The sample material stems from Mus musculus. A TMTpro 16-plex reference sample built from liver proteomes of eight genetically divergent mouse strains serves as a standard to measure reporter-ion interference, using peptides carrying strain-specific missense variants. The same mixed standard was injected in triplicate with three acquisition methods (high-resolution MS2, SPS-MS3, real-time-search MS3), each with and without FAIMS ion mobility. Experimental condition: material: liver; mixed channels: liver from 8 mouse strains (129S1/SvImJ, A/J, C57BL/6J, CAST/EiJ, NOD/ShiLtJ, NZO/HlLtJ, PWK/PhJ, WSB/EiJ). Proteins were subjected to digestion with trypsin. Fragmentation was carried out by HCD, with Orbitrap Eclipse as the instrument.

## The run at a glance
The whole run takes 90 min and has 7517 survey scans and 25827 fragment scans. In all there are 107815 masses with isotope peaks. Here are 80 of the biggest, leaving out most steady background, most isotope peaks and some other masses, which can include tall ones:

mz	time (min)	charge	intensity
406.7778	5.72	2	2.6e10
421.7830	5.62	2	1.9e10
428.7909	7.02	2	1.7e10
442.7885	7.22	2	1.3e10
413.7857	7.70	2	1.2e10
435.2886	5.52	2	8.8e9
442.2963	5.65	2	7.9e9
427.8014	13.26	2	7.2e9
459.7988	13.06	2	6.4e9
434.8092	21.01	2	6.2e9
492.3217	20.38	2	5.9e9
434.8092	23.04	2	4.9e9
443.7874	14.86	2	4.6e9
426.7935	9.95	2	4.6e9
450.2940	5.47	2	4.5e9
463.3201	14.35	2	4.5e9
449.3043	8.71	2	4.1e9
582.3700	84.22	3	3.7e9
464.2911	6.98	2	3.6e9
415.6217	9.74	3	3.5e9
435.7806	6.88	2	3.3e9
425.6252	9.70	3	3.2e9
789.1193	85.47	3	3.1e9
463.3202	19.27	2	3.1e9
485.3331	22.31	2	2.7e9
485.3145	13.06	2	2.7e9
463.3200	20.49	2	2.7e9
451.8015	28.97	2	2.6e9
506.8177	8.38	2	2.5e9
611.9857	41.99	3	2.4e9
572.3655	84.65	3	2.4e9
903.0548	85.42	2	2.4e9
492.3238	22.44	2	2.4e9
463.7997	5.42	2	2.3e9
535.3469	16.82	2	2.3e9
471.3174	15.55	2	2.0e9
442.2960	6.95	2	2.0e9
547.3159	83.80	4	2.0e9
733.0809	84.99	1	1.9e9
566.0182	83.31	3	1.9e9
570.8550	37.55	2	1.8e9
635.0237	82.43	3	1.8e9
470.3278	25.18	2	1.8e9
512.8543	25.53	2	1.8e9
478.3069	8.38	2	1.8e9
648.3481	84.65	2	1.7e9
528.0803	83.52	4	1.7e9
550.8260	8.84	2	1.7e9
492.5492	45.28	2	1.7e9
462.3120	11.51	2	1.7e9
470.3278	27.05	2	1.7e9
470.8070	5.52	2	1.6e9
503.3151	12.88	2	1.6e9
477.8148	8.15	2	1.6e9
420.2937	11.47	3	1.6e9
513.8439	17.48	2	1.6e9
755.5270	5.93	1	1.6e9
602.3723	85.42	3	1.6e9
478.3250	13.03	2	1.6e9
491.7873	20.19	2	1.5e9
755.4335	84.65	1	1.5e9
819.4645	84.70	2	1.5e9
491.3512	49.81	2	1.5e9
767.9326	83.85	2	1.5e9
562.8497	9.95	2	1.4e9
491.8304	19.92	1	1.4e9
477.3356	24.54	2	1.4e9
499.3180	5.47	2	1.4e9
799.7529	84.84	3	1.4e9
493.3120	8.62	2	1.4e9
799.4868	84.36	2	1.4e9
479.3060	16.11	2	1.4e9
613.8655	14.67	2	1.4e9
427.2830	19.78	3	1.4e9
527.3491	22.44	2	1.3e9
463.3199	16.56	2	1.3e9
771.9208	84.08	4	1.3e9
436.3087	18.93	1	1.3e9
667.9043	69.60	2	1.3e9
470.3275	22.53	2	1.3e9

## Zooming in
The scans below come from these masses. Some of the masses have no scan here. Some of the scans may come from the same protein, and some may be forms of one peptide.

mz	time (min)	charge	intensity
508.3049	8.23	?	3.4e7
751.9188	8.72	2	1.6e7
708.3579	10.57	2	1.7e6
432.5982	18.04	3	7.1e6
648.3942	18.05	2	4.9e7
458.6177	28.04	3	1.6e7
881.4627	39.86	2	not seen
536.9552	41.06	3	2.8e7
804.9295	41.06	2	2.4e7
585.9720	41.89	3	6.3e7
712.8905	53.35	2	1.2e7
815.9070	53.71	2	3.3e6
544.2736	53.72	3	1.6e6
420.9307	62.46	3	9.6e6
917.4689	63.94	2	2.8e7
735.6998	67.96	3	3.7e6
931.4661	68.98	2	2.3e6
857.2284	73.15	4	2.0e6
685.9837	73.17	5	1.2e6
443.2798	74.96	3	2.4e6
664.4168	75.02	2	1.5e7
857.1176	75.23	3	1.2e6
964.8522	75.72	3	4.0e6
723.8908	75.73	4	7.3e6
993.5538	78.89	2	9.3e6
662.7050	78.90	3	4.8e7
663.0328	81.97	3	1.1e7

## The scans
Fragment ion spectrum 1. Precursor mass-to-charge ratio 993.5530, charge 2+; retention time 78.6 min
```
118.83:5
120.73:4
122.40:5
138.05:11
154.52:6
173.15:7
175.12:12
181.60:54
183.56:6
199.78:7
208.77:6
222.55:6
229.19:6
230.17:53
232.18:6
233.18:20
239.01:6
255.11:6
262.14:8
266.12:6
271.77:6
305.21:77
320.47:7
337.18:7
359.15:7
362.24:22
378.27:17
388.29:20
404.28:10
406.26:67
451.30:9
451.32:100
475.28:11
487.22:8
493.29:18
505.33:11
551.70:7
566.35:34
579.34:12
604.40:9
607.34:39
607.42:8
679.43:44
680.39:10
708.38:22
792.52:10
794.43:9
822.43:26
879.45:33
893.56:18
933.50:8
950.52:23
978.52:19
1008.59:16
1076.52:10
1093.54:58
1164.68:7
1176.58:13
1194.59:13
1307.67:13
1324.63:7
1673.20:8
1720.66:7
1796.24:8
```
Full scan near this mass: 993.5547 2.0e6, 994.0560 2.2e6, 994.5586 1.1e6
Identified fragments: 305.21 cleaved tag; 378.27 a1; 406.26 b1; 451.32 y1; 475.28 b2-18; 493.29 b2; 566.35 y2; 579.34 a3; 607.34 b3; 679.43 y3; 680.39 a4; 708.38 b4; 792.52 y4; 794.43 a5; 822.43 b5; 879.45 b6; 893.56 y5; 950.52 a7; 978.52 b7; 1008.59 y6; 1076.52 b8-17; 1093.54 b8; 1164.68 y8; 1176.58 b9-18; 1194.59 b9; 1307.67 b10
Peptide call: (tmtpro)-TSNTNGVDTILDK(tmtpro)
ID confidence: high, 99%
Source protein: Long-chain fatty acid transport protein 2 (Slc27a2, O35488)

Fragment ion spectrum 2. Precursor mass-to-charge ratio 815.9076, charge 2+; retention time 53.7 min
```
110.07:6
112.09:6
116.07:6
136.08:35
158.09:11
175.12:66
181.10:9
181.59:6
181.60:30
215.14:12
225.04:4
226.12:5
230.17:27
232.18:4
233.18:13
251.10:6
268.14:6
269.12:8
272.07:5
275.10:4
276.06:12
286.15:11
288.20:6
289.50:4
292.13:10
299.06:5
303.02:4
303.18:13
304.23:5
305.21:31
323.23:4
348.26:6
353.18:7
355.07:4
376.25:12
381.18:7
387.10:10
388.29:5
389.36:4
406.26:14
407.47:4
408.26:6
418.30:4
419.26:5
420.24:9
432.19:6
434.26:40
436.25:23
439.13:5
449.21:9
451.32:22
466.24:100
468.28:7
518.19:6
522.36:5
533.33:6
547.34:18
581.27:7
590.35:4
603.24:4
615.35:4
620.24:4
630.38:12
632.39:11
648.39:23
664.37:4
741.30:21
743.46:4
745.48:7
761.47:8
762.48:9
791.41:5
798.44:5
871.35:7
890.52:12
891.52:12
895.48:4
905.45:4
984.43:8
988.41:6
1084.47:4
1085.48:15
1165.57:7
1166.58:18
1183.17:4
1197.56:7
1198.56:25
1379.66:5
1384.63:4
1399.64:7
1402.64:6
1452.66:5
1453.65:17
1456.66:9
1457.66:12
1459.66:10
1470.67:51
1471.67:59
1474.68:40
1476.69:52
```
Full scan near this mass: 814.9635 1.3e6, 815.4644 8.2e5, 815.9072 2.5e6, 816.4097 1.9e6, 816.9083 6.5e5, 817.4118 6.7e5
Identified fragments: 112.09 imm. R-17; 136.08 imm. Y; 158.09 y1-17; 175.12 y1; 286.15 y2-17; 303.18 y2; 305.21 cleaved tag; 406.26 a1; 434.26 b1; 439.13 internal C(cam)DY; 449.21 y3-17; 466.24 y3; 518.19 internal LEC(cam)D; 547.34 b2; 581.27 y4; 630.38 b3-18; 648.39 b3; 741.30 y5; 743.46 b4-18; 761.47 b4; 890.52 b5; 891.52 b5 M+1; 1084.47 y8; 1165.57 b7; 1197.56 y9
Peptide call: (tmtpro)-ELTLEC(cam)DYQR
ID confidence: high, 99%
Source protein: Atypical kinase COQ8A, mitochondrial (Coq8a, Q60936)

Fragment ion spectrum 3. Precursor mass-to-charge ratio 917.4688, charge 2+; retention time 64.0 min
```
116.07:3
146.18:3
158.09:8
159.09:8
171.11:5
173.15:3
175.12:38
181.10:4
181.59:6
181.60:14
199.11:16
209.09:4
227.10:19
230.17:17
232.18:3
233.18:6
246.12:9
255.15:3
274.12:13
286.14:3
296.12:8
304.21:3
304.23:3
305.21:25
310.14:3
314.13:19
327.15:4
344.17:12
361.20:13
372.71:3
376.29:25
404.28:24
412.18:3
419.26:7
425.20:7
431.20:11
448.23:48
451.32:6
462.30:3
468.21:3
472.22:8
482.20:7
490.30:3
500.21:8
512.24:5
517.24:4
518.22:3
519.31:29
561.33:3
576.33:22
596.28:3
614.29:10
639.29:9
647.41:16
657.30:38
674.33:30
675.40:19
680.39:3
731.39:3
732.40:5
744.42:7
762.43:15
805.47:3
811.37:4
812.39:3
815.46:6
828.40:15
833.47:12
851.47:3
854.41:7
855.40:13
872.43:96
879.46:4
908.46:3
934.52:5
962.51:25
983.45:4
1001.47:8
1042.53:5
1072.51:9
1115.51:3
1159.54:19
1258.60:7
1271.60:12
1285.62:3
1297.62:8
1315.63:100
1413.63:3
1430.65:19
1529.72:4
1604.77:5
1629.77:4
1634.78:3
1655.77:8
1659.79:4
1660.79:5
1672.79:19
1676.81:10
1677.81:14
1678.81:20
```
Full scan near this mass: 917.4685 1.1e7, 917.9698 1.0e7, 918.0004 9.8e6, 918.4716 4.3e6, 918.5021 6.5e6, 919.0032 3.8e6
Identified fragments: 158.09 y1-17; 159.09 imm. W; 171.11 internal PT-28; 175.12 y1; 181.10 internal PT-18; 199.11 internal PT; 209.09 internal EP-18; 227.10 internal EP; 246.12 internal SW-28; 274.12 internal SW; 296.12 internal PES-18; 305.21 cleaved tag; 314.13 internal PES; 344.17 y2-17; 361.20 y2; 376.29 a1; 404.28 b1; 425.20 internal EPTP; 431.20 y3-17; 448.23 y3; 500.21 internal PESW; 512.24 internal PTPES; 519.31 b2; 576.33 b3; 647.41 a4; 657.30 y5-17; 674.33 y5; 675.40 b4; 744.42 b5-18; 762.43 b5; 805.47 a6; 815.46 b6-18; 833.47 b6; 854.41 y7-18; 855.40 y7-17; 872.43 y7; 908.46 precursor-18(2+); 934.52 a7; 962.51 b7; 983.45 y8-18; 1001.47 y8; 1072.51 y9; 1159.54 y10; 1258.60 y11; 1297.62 y12-18; 1315.63 y12; 1413.63 y13-17; 1430.65 y13
Peptide call: (tmtpro)-VDGVSAEPTPESWR
ID confidence: high, 99%
Source protein: Long-chain fatty acid transport protein 2 (Slc27a2, O35488)

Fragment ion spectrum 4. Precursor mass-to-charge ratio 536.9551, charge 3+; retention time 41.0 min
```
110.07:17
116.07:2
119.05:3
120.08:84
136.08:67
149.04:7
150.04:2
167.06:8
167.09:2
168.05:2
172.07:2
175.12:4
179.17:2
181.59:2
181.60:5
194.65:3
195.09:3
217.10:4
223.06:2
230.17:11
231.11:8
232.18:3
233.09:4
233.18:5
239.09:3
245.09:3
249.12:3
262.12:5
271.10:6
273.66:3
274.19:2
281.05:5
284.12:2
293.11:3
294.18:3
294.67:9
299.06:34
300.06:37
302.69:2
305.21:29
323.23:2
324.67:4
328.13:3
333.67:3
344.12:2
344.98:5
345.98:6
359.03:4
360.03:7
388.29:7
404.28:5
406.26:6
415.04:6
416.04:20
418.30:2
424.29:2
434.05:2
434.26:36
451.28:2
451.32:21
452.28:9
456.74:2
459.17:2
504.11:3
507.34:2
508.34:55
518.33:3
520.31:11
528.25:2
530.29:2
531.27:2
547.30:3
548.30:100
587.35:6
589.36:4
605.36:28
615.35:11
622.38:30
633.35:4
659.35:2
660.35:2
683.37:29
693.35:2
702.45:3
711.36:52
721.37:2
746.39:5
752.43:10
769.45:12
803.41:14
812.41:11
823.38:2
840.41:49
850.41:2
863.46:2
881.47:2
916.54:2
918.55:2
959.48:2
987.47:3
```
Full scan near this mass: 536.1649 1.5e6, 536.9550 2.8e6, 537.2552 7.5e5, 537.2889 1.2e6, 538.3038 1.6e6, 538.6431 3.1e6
Identified fragments: 120.08 imm. F; 136.08 imm. Y; 172.07 internal NG; 262.12 internal FN; 293.11 internal YE; 305.21 cleaved tag; 406.26 a1; 434.26 b1; 451.32 y1; 508.34 y2; 520.31 a2; 530.29 b2-18; 548.30 b2; 605.36 y3-17; 622.38 y3; 683.37 a3; 693.35 b3-18; 711.36 b3; 752.43 y4-17; 769.45 y4; 812.41 a4; 823.38 b4-17; 840.41 b4; 881.47 y5-17; 959.48 a5; 987.47 b5
Peptide call: (tmtpro)-ENYEFNGK(tmtpro)
ID confidence: high, 99%
Source protein: Long-chain fatty acid transport protein 2 (Slc27a2, O35488)

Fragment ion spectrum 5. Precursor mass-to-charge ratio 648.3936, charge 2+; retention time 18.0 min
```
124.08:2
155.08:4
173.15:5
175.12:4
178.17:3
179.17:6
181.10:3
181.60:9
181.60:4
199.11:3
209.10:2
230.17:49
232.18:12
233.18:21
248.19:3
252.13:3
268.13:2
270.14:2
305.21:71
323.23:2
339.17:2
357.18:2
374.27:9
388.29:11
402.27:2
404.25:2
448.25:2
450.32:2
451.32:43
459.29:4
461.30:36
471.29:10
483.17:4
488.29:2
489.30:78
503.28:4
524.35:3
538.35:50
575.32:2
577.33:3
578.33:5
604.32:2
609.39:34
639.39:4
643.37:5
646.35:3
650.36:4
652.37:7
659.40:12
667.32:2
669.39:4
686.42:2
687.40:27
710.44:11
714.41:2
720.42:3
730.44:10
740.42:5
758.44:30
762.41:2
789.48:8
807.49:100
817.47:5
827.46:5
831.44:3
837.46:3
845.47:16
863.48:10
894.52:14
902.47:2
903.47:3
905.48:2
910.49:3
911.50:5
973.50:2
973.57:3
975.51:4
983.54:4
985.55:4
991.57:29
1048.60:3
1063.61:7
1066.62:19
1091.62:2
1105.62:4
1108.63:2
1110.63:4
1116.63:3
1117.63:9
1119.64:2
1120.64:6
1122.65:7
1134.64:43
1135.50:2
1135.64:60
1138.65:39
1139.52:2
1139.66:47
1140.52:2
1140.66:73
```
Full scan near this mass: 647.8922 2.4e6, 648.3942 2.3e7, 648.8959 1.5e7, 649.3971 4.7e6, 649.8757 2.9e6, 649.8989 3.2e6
Identified fragments: 181.10 internal PT-18; 199.11 internal PT; 252.13 internal PTA-18; 270.14 internal PTA; 305.21 cleaved tag; 357.18 internal SPTA; 374.27 a1; 402.27 b1; 404.25 y5(2+); 451.32 y1; 461.30 a2; 471.29 b2-18; 489.30 b2; 538.35 y2; 609.39 y3; 639.39 precursor-18(2+); 659.40 a4; 669.39 b4-18; 687.40 b4; 710.44 y4; 730.44 a5; 740.42 b5-18; 758.44 b5; 789.48 y5-18; 807.49 y5; 817.47 a6; 827.46 b6-18; 845.47 b6; 894.52 y6
Peptide call: (tmtpro)-PSPTASK(tmtpro)
ID confidence: high, 99%
Source protein: Thioredoxin-dependent peroxide reductase, mitochondrial (Prdx3, P20108)

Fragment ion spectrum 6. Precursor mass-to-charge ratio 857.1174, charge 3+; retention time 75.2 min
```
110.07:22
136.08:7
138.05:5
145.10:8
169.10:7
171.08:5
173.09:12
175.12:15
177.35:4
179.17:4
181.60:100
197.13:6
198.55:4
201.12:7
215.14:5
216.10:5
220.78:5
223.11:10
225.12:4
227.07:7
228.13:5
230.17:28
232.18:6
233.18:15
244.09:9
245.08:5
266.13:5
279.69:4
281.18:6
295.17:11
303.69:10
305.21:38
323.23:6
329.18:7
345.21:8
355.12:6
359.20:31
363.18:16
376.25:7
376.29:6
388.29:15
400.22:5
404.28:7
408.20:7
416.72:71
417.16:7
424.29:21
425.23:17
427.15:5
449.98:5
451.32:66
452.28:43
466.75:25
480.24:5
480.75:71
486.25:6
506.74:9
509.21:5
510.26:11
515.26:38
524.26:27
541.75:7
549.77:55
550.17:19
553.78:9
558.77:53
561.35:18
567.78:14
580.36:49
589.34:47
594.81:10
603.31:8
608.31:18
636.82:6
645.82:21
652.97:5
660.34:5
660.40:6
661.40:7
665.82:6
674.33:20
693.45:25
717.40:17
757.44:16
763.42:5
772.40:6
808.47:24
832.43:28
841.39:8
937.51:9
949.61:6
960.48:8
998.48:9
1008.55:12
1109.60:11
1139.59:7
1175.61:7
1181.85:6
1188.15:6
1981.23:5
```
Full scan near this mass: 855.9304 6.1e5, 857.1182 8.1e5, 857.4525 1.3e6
Identified fragments: 110.07 imm. H; 145.10 internal TA-28; 173.09 internal TA; 197.13 internal LT-18; 215.14 internal LT; 216.10 internal QS; 227.07 internal ED-18; 228.13 internal GGL; 244.09 internal QD; 245.08 internal ED; 266.13 internal HQ; 295.17 b2(2+); 305.21 cleaved tag; 329.18 internal GGLT; 359.20 b3(2+); 408.20 b4-17(2+); 416.72 b4(2+); 417.16 internal TAED; 424.29 a1; 451.32 y1; 452.28 b1; 480.75 b5(2+); 509.21 internal HQDQ; 515.26 b6-18(2+); 524.26 b6(2+); 558.77 b7-18(2+); 561.35 a2; 567.78 b7(2+); 580.36 y2; 589.34 b2; 608.31 b8-18(2+); 636.82 b9-18(2+); 645.82 b9(2+); 665.82 b10-17(2+); 674.33 b10(2+); 693.45 y3; 717.40 b3; 772.40 b12-18(2+); 808.47 y4; 832.43 b4; 937.51 y5; 960.48 b5; 1008.55 y6; 1109.60 y7
Peptide call: (tmtpro)-FHQDQSSVGGLTAEDIEK(tmtpro)
ID confidence: high, 99%
Source protein: Atypical kinase COQ8A, mitochondrial (Coq8a, Q60936)

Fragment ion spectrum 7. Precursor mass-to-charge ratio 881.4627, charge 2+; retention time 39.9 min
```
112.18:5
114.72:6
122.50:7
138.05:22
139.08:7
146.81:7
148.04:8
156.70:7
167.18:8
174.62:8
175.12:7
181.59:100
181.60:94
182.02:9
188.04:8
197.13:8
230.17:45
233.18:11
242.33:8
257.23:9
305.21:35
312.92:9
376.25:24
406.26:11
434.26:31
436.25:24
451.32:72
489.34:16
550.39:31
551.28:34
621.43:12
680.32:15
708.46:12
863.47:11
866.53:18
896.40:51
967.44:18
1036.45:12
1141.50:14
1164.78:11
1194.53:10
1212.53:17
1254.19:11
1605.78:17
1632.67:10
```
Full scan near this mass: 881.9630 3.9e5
Identified fragments: 305.21 cleaved tag; 436.25 b1; 451.32 y1; 550.39 y2; 551.28 b2; 621.43 y3; 680.32 b3; 708.46 y4; 866.53 y6; 896.40 b5; 967.44 b6; 1036.45 b7-18; 1141.50 b8; 1194.53 b9-18; 1212.53 b9
Peptide call: (tmtpro)-MDETDASSAVK(tmtpro)
ID confidence: high, 99%
Source protein: TAR DNA-binding protein 43 (Tardbp, Q921F2)

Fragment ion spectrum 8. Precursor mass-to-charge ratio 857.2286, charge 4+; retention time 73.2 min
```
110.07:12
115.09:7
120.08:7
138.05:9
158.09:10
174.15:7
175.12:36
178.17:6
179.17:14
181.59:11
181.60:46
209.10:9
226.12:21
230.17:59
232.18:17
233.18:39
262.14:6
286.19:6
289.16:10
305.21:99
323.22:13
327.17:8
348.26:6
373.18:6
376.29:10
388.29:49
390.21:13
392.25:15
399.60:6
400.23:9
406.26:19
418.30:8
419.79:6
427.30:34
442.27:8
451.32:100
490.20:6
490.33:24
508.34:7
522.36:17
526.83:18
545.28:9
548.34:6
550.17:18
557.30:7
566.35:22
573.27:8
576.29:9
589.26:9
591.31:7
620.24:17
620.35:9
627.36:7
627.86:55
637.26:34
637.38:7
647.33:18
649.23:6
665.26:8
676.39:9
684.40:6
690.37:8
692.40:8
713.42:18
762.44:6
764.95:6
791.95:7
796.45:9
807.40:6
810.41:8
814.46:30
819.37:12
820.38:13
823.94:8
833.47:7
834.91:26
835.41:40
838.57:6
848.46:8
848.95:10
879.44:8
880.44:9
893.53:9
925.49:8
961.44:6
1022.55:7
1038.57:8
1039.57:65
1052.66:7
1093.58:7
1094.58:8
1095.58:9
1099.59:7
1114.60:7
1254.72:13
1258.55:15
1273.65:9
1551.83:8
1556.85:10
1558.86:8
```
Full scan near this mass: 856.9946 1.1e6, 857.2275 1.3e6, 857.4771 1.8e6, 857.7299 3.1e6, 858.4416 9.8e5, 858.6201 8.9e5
Identified fragments: 120.08 imm. F; 305.21 cleaved tag; 327.17 internal PQT; 406.26 b1; 419.79 b2(2+); 451.32 y1; 526.83 b4(2+); 548.34 y2-18; 566.35 y2; 589.26 internal PQTFD; 627.86 b6(2+); 676.39 internal ADGK(tmtpro); 684.40 b7(2+); 713.42 y3; 764.95 y8(2+); 791.95 b9(2+); 796.45 b14(3+); 814.46 y4; 838.57 b2; 925.49 y5-17; 1022.55 y6-17; 1039.57 y6; 1052.66 b4; 1254.72 b6
Peptide call: (tmtpro)-TK(tmtpro)VDSDITNEADGK(tmtpro)PQTFDK(tmtpro)
ID confidence: high, 99%
Source protein: Interferon-inducible GTPase 1 (Iigp1, Q9QZ85)

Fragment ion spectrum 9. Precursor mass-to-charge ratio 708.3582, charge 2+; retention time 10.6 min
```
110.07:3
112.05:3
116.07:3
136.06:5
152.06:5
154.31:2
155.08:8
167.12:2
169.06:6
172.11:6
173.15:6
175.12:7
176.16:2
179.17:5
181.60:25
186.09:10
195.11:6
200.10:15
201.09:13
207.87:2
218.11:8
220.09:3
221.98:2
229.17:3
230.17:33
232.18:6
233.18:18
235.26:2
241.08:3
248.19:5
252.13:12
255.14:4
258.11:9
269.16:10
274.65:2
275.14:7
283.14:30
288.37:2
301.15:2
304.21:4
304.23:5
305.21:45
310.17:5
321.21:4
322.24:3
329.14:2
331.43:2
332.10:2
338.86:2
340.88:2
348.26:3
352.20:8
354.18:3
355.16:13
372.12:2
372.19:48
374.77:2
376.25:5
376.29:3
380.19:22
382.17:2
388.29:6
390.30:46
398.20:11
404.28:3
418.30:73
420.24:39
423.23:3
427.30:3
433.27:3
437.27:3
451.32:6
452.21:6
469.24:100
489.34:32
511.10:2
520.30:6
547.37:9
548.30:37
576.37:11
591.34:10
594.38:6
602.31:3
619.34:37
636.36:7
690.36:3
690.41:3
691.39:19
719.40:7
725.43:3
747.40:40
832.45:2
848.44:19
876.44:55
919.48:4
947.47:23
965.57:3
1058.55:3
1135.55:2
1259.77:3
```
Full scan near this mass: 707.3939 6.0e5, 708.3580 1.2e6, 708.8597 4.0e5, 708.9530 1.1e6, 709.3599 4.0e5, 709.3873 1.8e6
Identified fragments: 200.10 y2-18; 201.09 y2-17; 218.11 y2; 252.13 internal PPG; 258.11 y3-17; 275.14 y3; 283.14 internal PGQ; 305.21 cleaved tag; 329.14 internal AQE; 354.18 y4-18; 355.16 y4-17; 372.19 y4; 380.19 internal PPGQ; 420.24 b1; 452.21 y5-17; 469.24 y5; 520.30 a2; 548.30 b2; 591.34 a3; 602.31 b3-17; 619.34 b3; 719.40 a4; 747.40 b4; 848.44 a5; 876.44 b5; 919.48 a6; 947.47 b6
Peptide call: (tmtpro)-DQAQEAPPGQA
ID confidence: high, 99%
Source protein: Dipeptidyl peptidase 3 (Dpp3, Q99KK7) (or a close relative)

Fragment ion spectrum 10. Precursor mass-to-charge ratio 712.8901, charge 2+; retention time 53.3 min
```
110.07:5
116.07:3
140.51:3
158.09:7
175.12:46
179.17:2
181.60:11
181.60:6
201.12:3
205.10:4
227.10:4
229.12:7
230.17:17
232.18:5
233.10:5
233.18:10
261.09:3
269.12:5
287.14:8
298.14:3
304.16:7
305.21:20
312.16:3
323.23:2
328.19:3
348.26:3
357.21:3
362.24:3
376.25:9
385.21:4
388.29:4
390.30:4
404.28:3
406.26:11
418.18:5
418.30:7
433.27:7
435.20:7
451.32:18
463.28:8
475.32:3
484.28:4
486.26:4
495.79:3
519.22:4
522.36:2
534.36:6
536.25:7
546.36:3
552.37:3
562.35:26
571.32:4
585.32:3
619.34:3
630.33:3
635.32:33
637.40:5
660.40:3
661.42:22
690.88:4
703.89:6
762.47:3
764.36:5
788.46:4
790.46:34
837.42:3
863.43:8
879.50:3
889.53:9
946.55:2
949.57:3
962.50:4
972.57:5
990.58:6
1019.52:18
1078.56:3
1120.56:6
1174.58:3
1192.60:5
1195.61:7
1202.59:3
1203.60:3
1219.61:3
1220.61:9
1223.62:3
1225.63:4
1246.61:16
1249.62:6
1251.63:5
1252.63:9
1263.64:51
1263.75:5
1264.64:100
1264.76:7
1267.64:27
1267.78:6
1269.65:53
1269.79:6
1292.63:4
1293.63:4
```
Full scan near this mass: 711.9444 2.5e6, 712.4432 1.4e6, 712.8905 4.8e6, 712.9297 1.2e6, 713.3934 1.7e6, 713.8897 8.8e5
Identified fragments: 158.09 y1-17; 175.12 y1; 287.14 y2-17; 304.16 y2; 305.21 cleaved tag; 328.19 internal VVE; 385.21 internal GVVE; 406.26 b1; 418.18 y3-17; 435.20 y3; 463.28 b2; 519.22 y4-17; 534.36 a3; 536.25 y4; 562.35 b3; 635.32 y5; 661.42 b4; 703.89 precursor-18(2+); 762.47 a5; 764.36 y6; 790.46 b5; 863.43 y7; 889.53 b6; 962.50 y8; 972.57 b7-18; 990.58 b7; 1019.52 y9
Peptide call: (tmtpro)-TGVVEVTMER
ID confidence: high, 99%
Source protein: Interferon-inducible GTPase 1 (Iigp1, Q9QZ85)

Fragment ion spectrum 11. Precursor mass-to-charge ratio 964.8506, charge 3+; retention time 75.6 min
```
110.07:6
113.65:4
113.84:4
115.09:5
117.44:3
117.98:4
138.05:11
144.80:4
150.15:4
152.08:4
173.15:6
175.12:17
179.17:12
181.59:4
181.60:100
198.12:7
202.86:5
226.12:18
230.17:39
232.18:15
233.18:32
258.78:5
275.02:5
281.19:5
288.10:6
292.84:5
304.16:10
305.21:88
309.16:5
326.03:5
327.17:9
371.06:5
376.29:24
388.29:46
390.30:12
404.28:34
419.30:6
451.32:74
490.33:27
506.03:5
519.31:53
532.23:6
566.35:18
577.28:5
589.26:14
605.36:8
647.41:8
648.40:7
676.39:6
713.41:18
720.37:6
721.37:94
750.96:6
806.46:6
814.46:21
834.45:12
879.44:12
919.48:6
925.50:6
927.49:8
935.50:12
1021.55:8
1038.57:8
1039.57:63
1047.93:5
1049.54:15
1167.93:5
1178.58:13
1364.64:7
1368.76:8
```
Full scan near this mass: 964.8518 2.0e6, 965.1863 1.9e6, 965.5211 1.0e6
Against scan 8, the neutral mass is about 533.36 Da lighter. Shared peaks include scan 8's y1, y2, y3, y4 and y6. Moved by the same mass: that scan's b4 to 519.31 (b2 here), b6 to 721.37 (b4 here).
Identified fragments: 198.12 internal PQ-28; 226.12 internal PQ; 305.21 cleaved tag; 309.16 internal PQT-18; 327.17 internal PQT; 376.29 a1; 404.28 b1; 451.32 y1; 490.33 internal GK(tmtpro); 519.31 b2; 566.35 y2; 589.26 internal PQTFD; 605.36 internal DGK(tmtpro); 676.39 internal ADGK(tmtpro); 713.41 y3; 721.37 b4; 806.46 a5; 814.46 y4; 834.45 b5; 927.49 b12(2+); 935.50 b6; 1021.55 y6-18; 1039.57 y6; 1049.54 b7; 1178.58 b8; 1364.64 b10
Peptide call: (tmtpro)-VDSDITNEADGK(tmtpro)PQTFDK(tmtpro)
ID confidence: high, 99%
Source protein: Interferon-inducible GTPase 1 (Iigp1, Q9QZ85)

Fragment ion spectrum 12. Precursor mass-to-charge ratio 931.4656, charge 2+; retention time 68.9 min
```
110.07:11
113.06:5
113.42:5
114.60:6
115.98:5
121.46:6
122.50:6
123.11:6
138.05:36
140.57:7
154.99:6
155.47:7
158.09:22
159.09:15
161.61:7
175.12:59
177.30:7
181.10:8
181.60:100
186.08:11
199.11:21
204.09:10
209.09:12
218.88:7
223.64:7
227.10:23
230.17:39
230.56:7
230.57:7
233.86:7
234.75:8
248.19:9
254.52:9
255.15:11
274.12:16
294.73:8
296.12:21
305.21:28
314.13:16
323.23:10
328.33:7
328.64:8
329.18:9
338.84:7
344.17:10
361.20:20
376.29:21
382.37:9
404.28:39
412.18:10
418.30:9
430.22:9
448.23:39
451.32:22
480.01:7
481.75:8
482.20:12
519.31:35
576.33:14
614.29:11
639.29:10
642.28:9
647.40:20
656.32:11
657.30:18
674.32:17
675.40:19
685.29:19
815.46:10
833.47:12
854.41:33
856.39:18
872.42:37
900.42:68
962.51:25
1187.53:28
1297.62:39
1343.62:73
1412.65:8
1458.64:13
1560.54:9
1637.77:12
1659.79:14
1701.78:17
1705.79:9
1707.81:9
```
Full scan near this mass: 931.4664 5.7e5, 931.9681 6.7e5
Relative to scan 3, this peptide measures about 27.99 Da heavier. The peaks in common include scan 3's b3, b4, b6, b7, y1, y2, y3 and y5. Shifted by that mass: that scan's y7 to 900.42, y10 to 1187.53, y12 to 1343.62, y13 to 1458.64.
Identified fragments: 158.09 y1-17; 159.09 imm. W; 175.12 y1; 296.12 internal PES-18; 305.21 cleaved tag; 314.13 internal PES; 344.17 y2-17; 361.20 y2; 376.29 a1; 404.28 b1; 430.22 y3-18; 448.23 y3; 519.31 b2; 576.33 b3; 647.40 a4; 656.32 y5-18; 657.30 y5-17; 674.32 y5; 675.40 b4; 815.46 b6-18; 833.47 b6; 900.42 y7; 962.51 b7; 1187.53 y10; 1343.62 y12; 1458.64 y13
Peptide call: (tmtpro)-VDGVSAEPT(fo)PESWR
ID confidence: fairly high, 90%
Source protein: Long-chain fatty acid transport protein 2 (Slc27a2, O35488)

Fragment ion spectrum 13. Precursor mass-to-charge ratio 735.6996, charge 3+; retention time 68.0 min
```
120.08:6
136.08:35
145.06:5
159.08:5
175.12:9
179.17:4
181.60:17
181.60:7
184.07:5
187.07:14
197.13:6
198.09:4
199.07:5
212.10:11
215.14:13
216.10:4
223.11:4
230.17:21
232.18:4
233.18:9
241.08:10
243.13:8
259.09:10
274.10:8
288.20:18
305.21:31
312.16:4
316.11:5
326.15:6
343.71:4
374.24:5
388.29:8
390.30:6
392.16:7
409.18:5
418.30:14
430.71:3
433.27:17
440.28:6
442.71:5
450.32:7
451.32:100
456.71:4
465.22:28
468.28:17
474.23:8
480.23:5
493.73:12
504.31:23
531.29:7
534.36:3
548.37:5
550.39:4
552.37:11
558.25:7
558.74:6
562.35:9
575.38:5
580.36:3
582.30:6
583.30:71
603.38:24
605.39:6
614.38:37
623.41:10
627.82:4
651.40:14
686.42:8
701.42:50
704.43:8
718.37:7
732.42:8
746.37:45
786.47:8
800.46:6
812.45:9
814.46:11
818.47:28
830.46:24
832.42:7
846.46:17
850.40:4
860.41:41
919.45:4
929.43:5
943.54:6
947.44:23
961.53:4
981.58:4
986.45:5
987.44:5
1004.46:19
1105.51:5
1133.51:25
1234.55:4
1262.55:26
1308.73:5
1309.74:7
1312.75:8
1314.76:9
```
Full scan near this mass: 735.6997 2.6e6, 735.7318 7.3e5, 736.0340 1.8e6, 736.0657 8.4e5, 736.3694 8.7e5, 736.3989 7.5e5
Identified fragments: 136.08 imm. Y; 145.06 internal SG; 159.08 internal GE-28; 187.07 internal GE; 215.14 internal EL-28; 241.08 internal EE-18; 243.13 internal EL; 259.09 internal EE; 274.10 internal SGE; 305.21 cleaved tag; 316.11 internal GEE; 440.28 a1; 451.32 y1; 468.28 b1; 583.30 b2; 614.38 y2; 701.42 y3; 718.37 a3; 746.37 b3; 812.45 y4-18; 830.46 y4; 832.42 a4; 860.41 b4; 919.45 a5; 929.43 b5-18; 943.54 y5; 947.44 b5; 986.45 b6-18; 987.44 b6-17; 1004.46 b6; 1105.51 a7; 1133.51 b7; 1234.55 a8; 1262.55 b8
Peptide call: (tmtpro)-YDYNSGEELESYK(tmtpro)
ID confidence: high, 99%
Source protein: Serine-threonine kinase receptor-associated protein (Strap, Q9Z1Z2)

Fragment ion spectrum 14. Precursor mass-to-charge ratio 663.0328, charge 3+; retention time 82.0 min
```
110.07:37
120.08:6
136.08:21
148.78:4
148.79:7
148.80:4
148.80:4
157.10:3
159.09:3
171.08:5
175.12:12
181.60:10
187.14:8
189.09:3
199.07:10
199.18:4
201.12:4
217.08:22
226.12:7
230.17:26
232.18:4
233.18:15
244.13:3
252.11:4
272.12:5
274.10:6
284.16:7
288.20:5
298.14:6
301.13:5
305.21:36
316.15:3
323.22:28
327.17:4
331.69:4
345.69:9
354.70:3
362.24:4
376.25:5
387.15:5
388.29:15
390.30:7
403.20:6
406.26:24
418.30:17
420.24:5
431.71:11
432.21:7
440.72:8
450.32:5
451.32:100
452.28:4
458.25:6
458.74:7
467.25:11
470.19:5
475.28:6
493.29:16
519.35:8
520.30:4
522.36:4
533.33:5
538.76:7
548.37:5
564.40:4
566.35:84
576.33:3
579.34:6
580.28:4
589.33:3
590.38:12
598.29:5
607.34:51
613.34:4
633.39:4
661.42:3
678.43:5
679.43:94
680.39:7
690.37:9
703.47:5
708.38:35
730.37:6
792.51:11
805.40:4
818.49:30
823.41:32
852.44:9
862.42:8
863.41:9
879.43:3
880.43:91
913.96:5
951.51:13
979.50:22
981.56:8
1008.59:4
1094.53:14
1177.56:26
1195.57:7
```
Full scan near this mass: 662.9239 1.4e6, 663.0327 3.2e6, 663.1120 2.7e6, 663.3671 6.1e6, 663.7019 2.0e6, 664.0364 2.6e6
Against scan 1, the neutral mass is about 0.99 Da heavier. The peaks in common include that scan's b2, b3, b4, y1, y2, y3, y4 and y6. Moved by the same mass: that scan's b5 to 823.41, b6 to 880.43, b7 to 979.50, b8 to 1094.53, b9 to 1195.57.
Identified fragments: 157.10 internal GV; 189.09 internal TN(deam)-28; 199.07 internal TN(deam)-18; 217.08 internal TN(deam); 272.12 internal N(deam)GV; 274.10 internal TN(deam)G; 298.14 internal VDT-18; 305.21 cleaved tag; 316.15 internal VDT; 387.15 internal N(deam)GVD; 406.26 b1; 451.32 y1; 475.28 b2-18; 493.29 b2; 566.35 y2; 579.34 a3; 589.33 b3-18; 607.34 b3; 661.42 y3-18; 679.43 y3; 680.39 a4; 690.37 b4-18; 708.38 b4; 792.51 y4; 805.40 b5-18; 823.41 b5; 852.44 a6; 862.42 b6-18; 863.41 b6-17; 880.43 b6; 951.51 a7; 979.50 b7; 1008.59 y6; 1094.53 b8; 1177.56 b9-18; 1195.57 b9
Peptide call: (tmtpro)-TSNTN(deam)GVDTILDK(tmtpro)
ID confidence: high, 99%
Source protein: Long-chain fatty acid transport protein 2 (Slc27a2, O35488)

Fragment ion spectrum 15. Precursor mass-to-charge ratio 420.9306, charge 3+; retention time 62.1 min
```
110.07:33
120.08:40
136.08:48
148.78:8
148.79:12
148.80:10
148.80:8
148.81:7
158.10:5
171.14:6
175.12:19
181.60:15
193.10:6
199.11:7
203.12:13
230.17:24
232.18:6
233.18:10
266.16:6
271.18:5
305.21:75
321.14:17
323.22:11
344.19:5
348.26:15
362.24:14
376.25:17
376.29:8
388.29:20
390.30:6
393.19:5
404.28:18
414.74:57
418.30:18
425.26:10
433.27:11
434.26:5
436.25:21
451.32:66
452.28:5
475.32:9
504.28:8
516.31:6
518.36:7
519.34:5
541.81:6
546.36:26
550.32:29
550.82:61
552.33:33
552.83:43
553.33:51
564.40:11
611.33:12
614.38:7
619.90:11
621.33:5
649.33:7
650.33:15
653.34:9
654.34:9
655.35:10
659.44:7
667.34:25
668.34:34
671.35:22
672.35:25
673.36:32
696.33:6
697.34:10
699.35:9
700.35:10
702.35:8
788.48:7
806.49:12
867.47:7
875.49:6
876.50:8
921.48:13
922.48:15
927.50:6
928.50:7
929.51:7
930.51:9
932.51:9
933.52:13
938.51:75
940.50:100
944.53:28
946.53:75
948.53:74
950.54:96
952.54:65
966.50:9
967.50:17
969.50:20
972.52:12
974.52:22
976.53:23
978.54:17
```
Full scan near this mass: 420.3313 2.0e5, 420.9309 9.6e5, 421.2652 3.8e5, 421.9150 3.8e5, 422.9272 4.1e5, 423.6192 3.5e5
Identified fragments: no assignments
Peptide call: unassigned

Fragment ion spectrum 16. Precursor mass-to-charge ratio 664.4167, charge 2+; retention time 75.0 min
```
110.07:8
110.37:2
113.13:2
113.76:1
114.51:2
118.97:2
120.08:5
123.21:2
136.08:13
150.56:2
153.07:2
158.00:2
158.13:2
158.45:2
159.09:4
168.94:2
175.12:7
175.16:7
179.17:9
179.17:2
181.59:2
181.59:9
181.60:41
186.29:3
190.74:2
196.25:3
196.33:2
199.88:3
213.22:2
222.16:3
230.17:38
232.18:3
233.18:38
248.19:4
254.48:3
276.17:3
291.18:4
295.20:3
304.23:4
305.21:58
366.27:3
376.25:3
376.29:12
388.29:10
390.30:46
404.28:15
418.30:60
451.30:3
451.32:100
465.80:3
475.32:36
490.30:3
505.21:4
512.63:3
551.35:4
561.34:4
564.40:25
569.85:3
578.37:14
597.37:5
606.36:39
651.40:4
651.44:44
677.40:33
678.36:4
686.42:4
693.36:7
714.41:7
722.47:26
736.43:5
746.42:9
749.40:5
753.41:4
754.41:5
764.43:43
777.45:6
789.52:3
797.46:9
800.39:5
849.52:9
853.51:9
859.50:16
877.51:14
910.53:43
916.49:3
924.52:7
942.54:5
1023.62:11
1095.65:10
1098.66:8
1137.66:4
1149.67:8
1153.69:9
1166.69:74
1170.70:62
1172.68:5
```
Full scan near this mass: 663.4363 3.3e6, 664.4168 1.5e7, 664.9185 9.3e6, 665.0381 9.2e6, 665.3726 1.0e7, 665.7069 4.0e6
Identified fragments: 305.21 cleaved tag; 390.30 a1; 418.30 b1; 451.32 y1; 475.32 b2; 564.40 y2; 578.37 a3; 606.36 b3; 651.44 y3; 677.40 b4; 722.47 y4; 736.43 a5; 746.42 b5-18; 764.43 b5; 849.52 a6; 853.51 y5; 859.50 b6-18; 877.51 b6; 910.53 y6
Peptide call: (tmtpro)-IGMASLK(tmtpro)
ID confidence: high, 98%
Source protein: Long-chain fatty acid transport protein 2 (Slc27a2, O35488)

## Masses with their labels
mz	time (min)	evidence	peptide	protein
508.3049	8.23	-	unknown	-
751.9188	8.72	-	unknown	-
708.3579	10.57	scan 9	(tmtpro)-DQAQEAPPGQA	Dpp3 (or a close relative)
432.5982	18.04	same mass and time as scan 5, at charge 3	(tmtpro)-PSPTASK(tmtpro)	Prdx3
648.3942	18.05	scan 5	(tmtpro)-PSPTASK(tmtpro)	Prdx3
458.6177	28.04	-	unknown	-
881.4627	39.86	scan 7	(tmtpro)-MDETDASSAVK(tmtpro)	Tardbp
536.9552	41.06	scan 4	(tmtpro)-ENYEFNGK(tmtpro)	Slc27a2
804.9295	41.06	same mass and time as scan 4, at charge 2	(tmtpro)-ENYEFNGK(tmtpro)	Slc27a2
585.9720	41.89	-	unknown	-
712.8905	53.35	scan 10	(tmtpro)-TGVVEVTMER	Iigp1
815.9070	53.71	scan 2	(tmtpro)-ELTLEC(cam)DYQR	Coq8a
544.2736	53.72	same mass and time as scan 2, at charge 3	(tmtpro)-ELTLEC(cam)DYQR	Coq8a
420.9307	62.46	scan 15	unknown	-
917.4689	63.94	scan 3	(tmtpro)-VDGVSAEPTPESWR	Slc27a2
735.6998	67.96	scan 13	(tmtpro)-YDYNSGEELESYK(tmtpro)	Strap
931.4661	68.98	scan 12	(tmtpro)-VDGVSAEPT(fo)PESWR	Slc27a2
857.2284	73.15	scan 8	(tmtpro)-TK(tmtpro)VDSDITNEADGK(tmtpro)PQTFDK(tmtpro)	Iigp1
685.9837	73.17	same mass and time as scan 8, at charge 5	(tmtpro)-TK(tmtpro)VDSDITNEADGK(tmtpro)PQTFDK(tmtpro)	Iigp1
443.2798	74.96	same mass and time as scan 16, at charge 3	(tmtpro)-IGMASLK(tmtpro)	Slc27a2
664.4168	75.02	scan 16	(tmtpro)-IGMASLK(tmtpro)	Slc27a2
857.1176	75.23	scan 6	(tmtpro)-FHQDQSSVGGLTAEDIEK(tmtpro)	Coq8a
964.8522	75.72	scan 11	(tmtpro)-VDSDITNEADGK(tmtpro)PQTFDK(tmtpro)	Iigp1
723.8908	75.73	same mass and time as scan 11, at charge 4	(tmtpro)-VDSDITNEADGK(tmtpro)PQTFDK(tmtpro)	Iigp1
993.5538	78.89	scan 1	(tmtpro)-TSNTNGVDTILDK(tmtpro)	Slc27a2
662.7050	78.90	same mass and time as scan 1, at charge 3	(tmtpro)-TSNTNGVDTILDK(tmtpro)	Slc27a2
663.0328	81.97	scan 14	(tmtpro)-TSNTN(deam)GVDTILDK(tmtpro)	Slc27a2

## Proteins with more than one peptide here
- Scans 1, 3, 4, 12, 14 and 16: 4 peptides of Long-chain fatty acid transport protein 2 (Slc27a2, O35488). These scans cover residues 185-211, 524-530 and 533-540 of its 620 residues.
- Scans 2 and 6: 2 peptides of Atypical kinase COQ8A, mitochondrial (Coq8a, Q60936). These scans cover residues 160-177 and 398-407 of its 645 residues.
- Scans 8, 10 and 11: 3 peptides of Interferon-inducible GTPase 1 (Iigp1, Q9QZ85). These scans cover residues 102-111 and 183-202 of its 413 residues.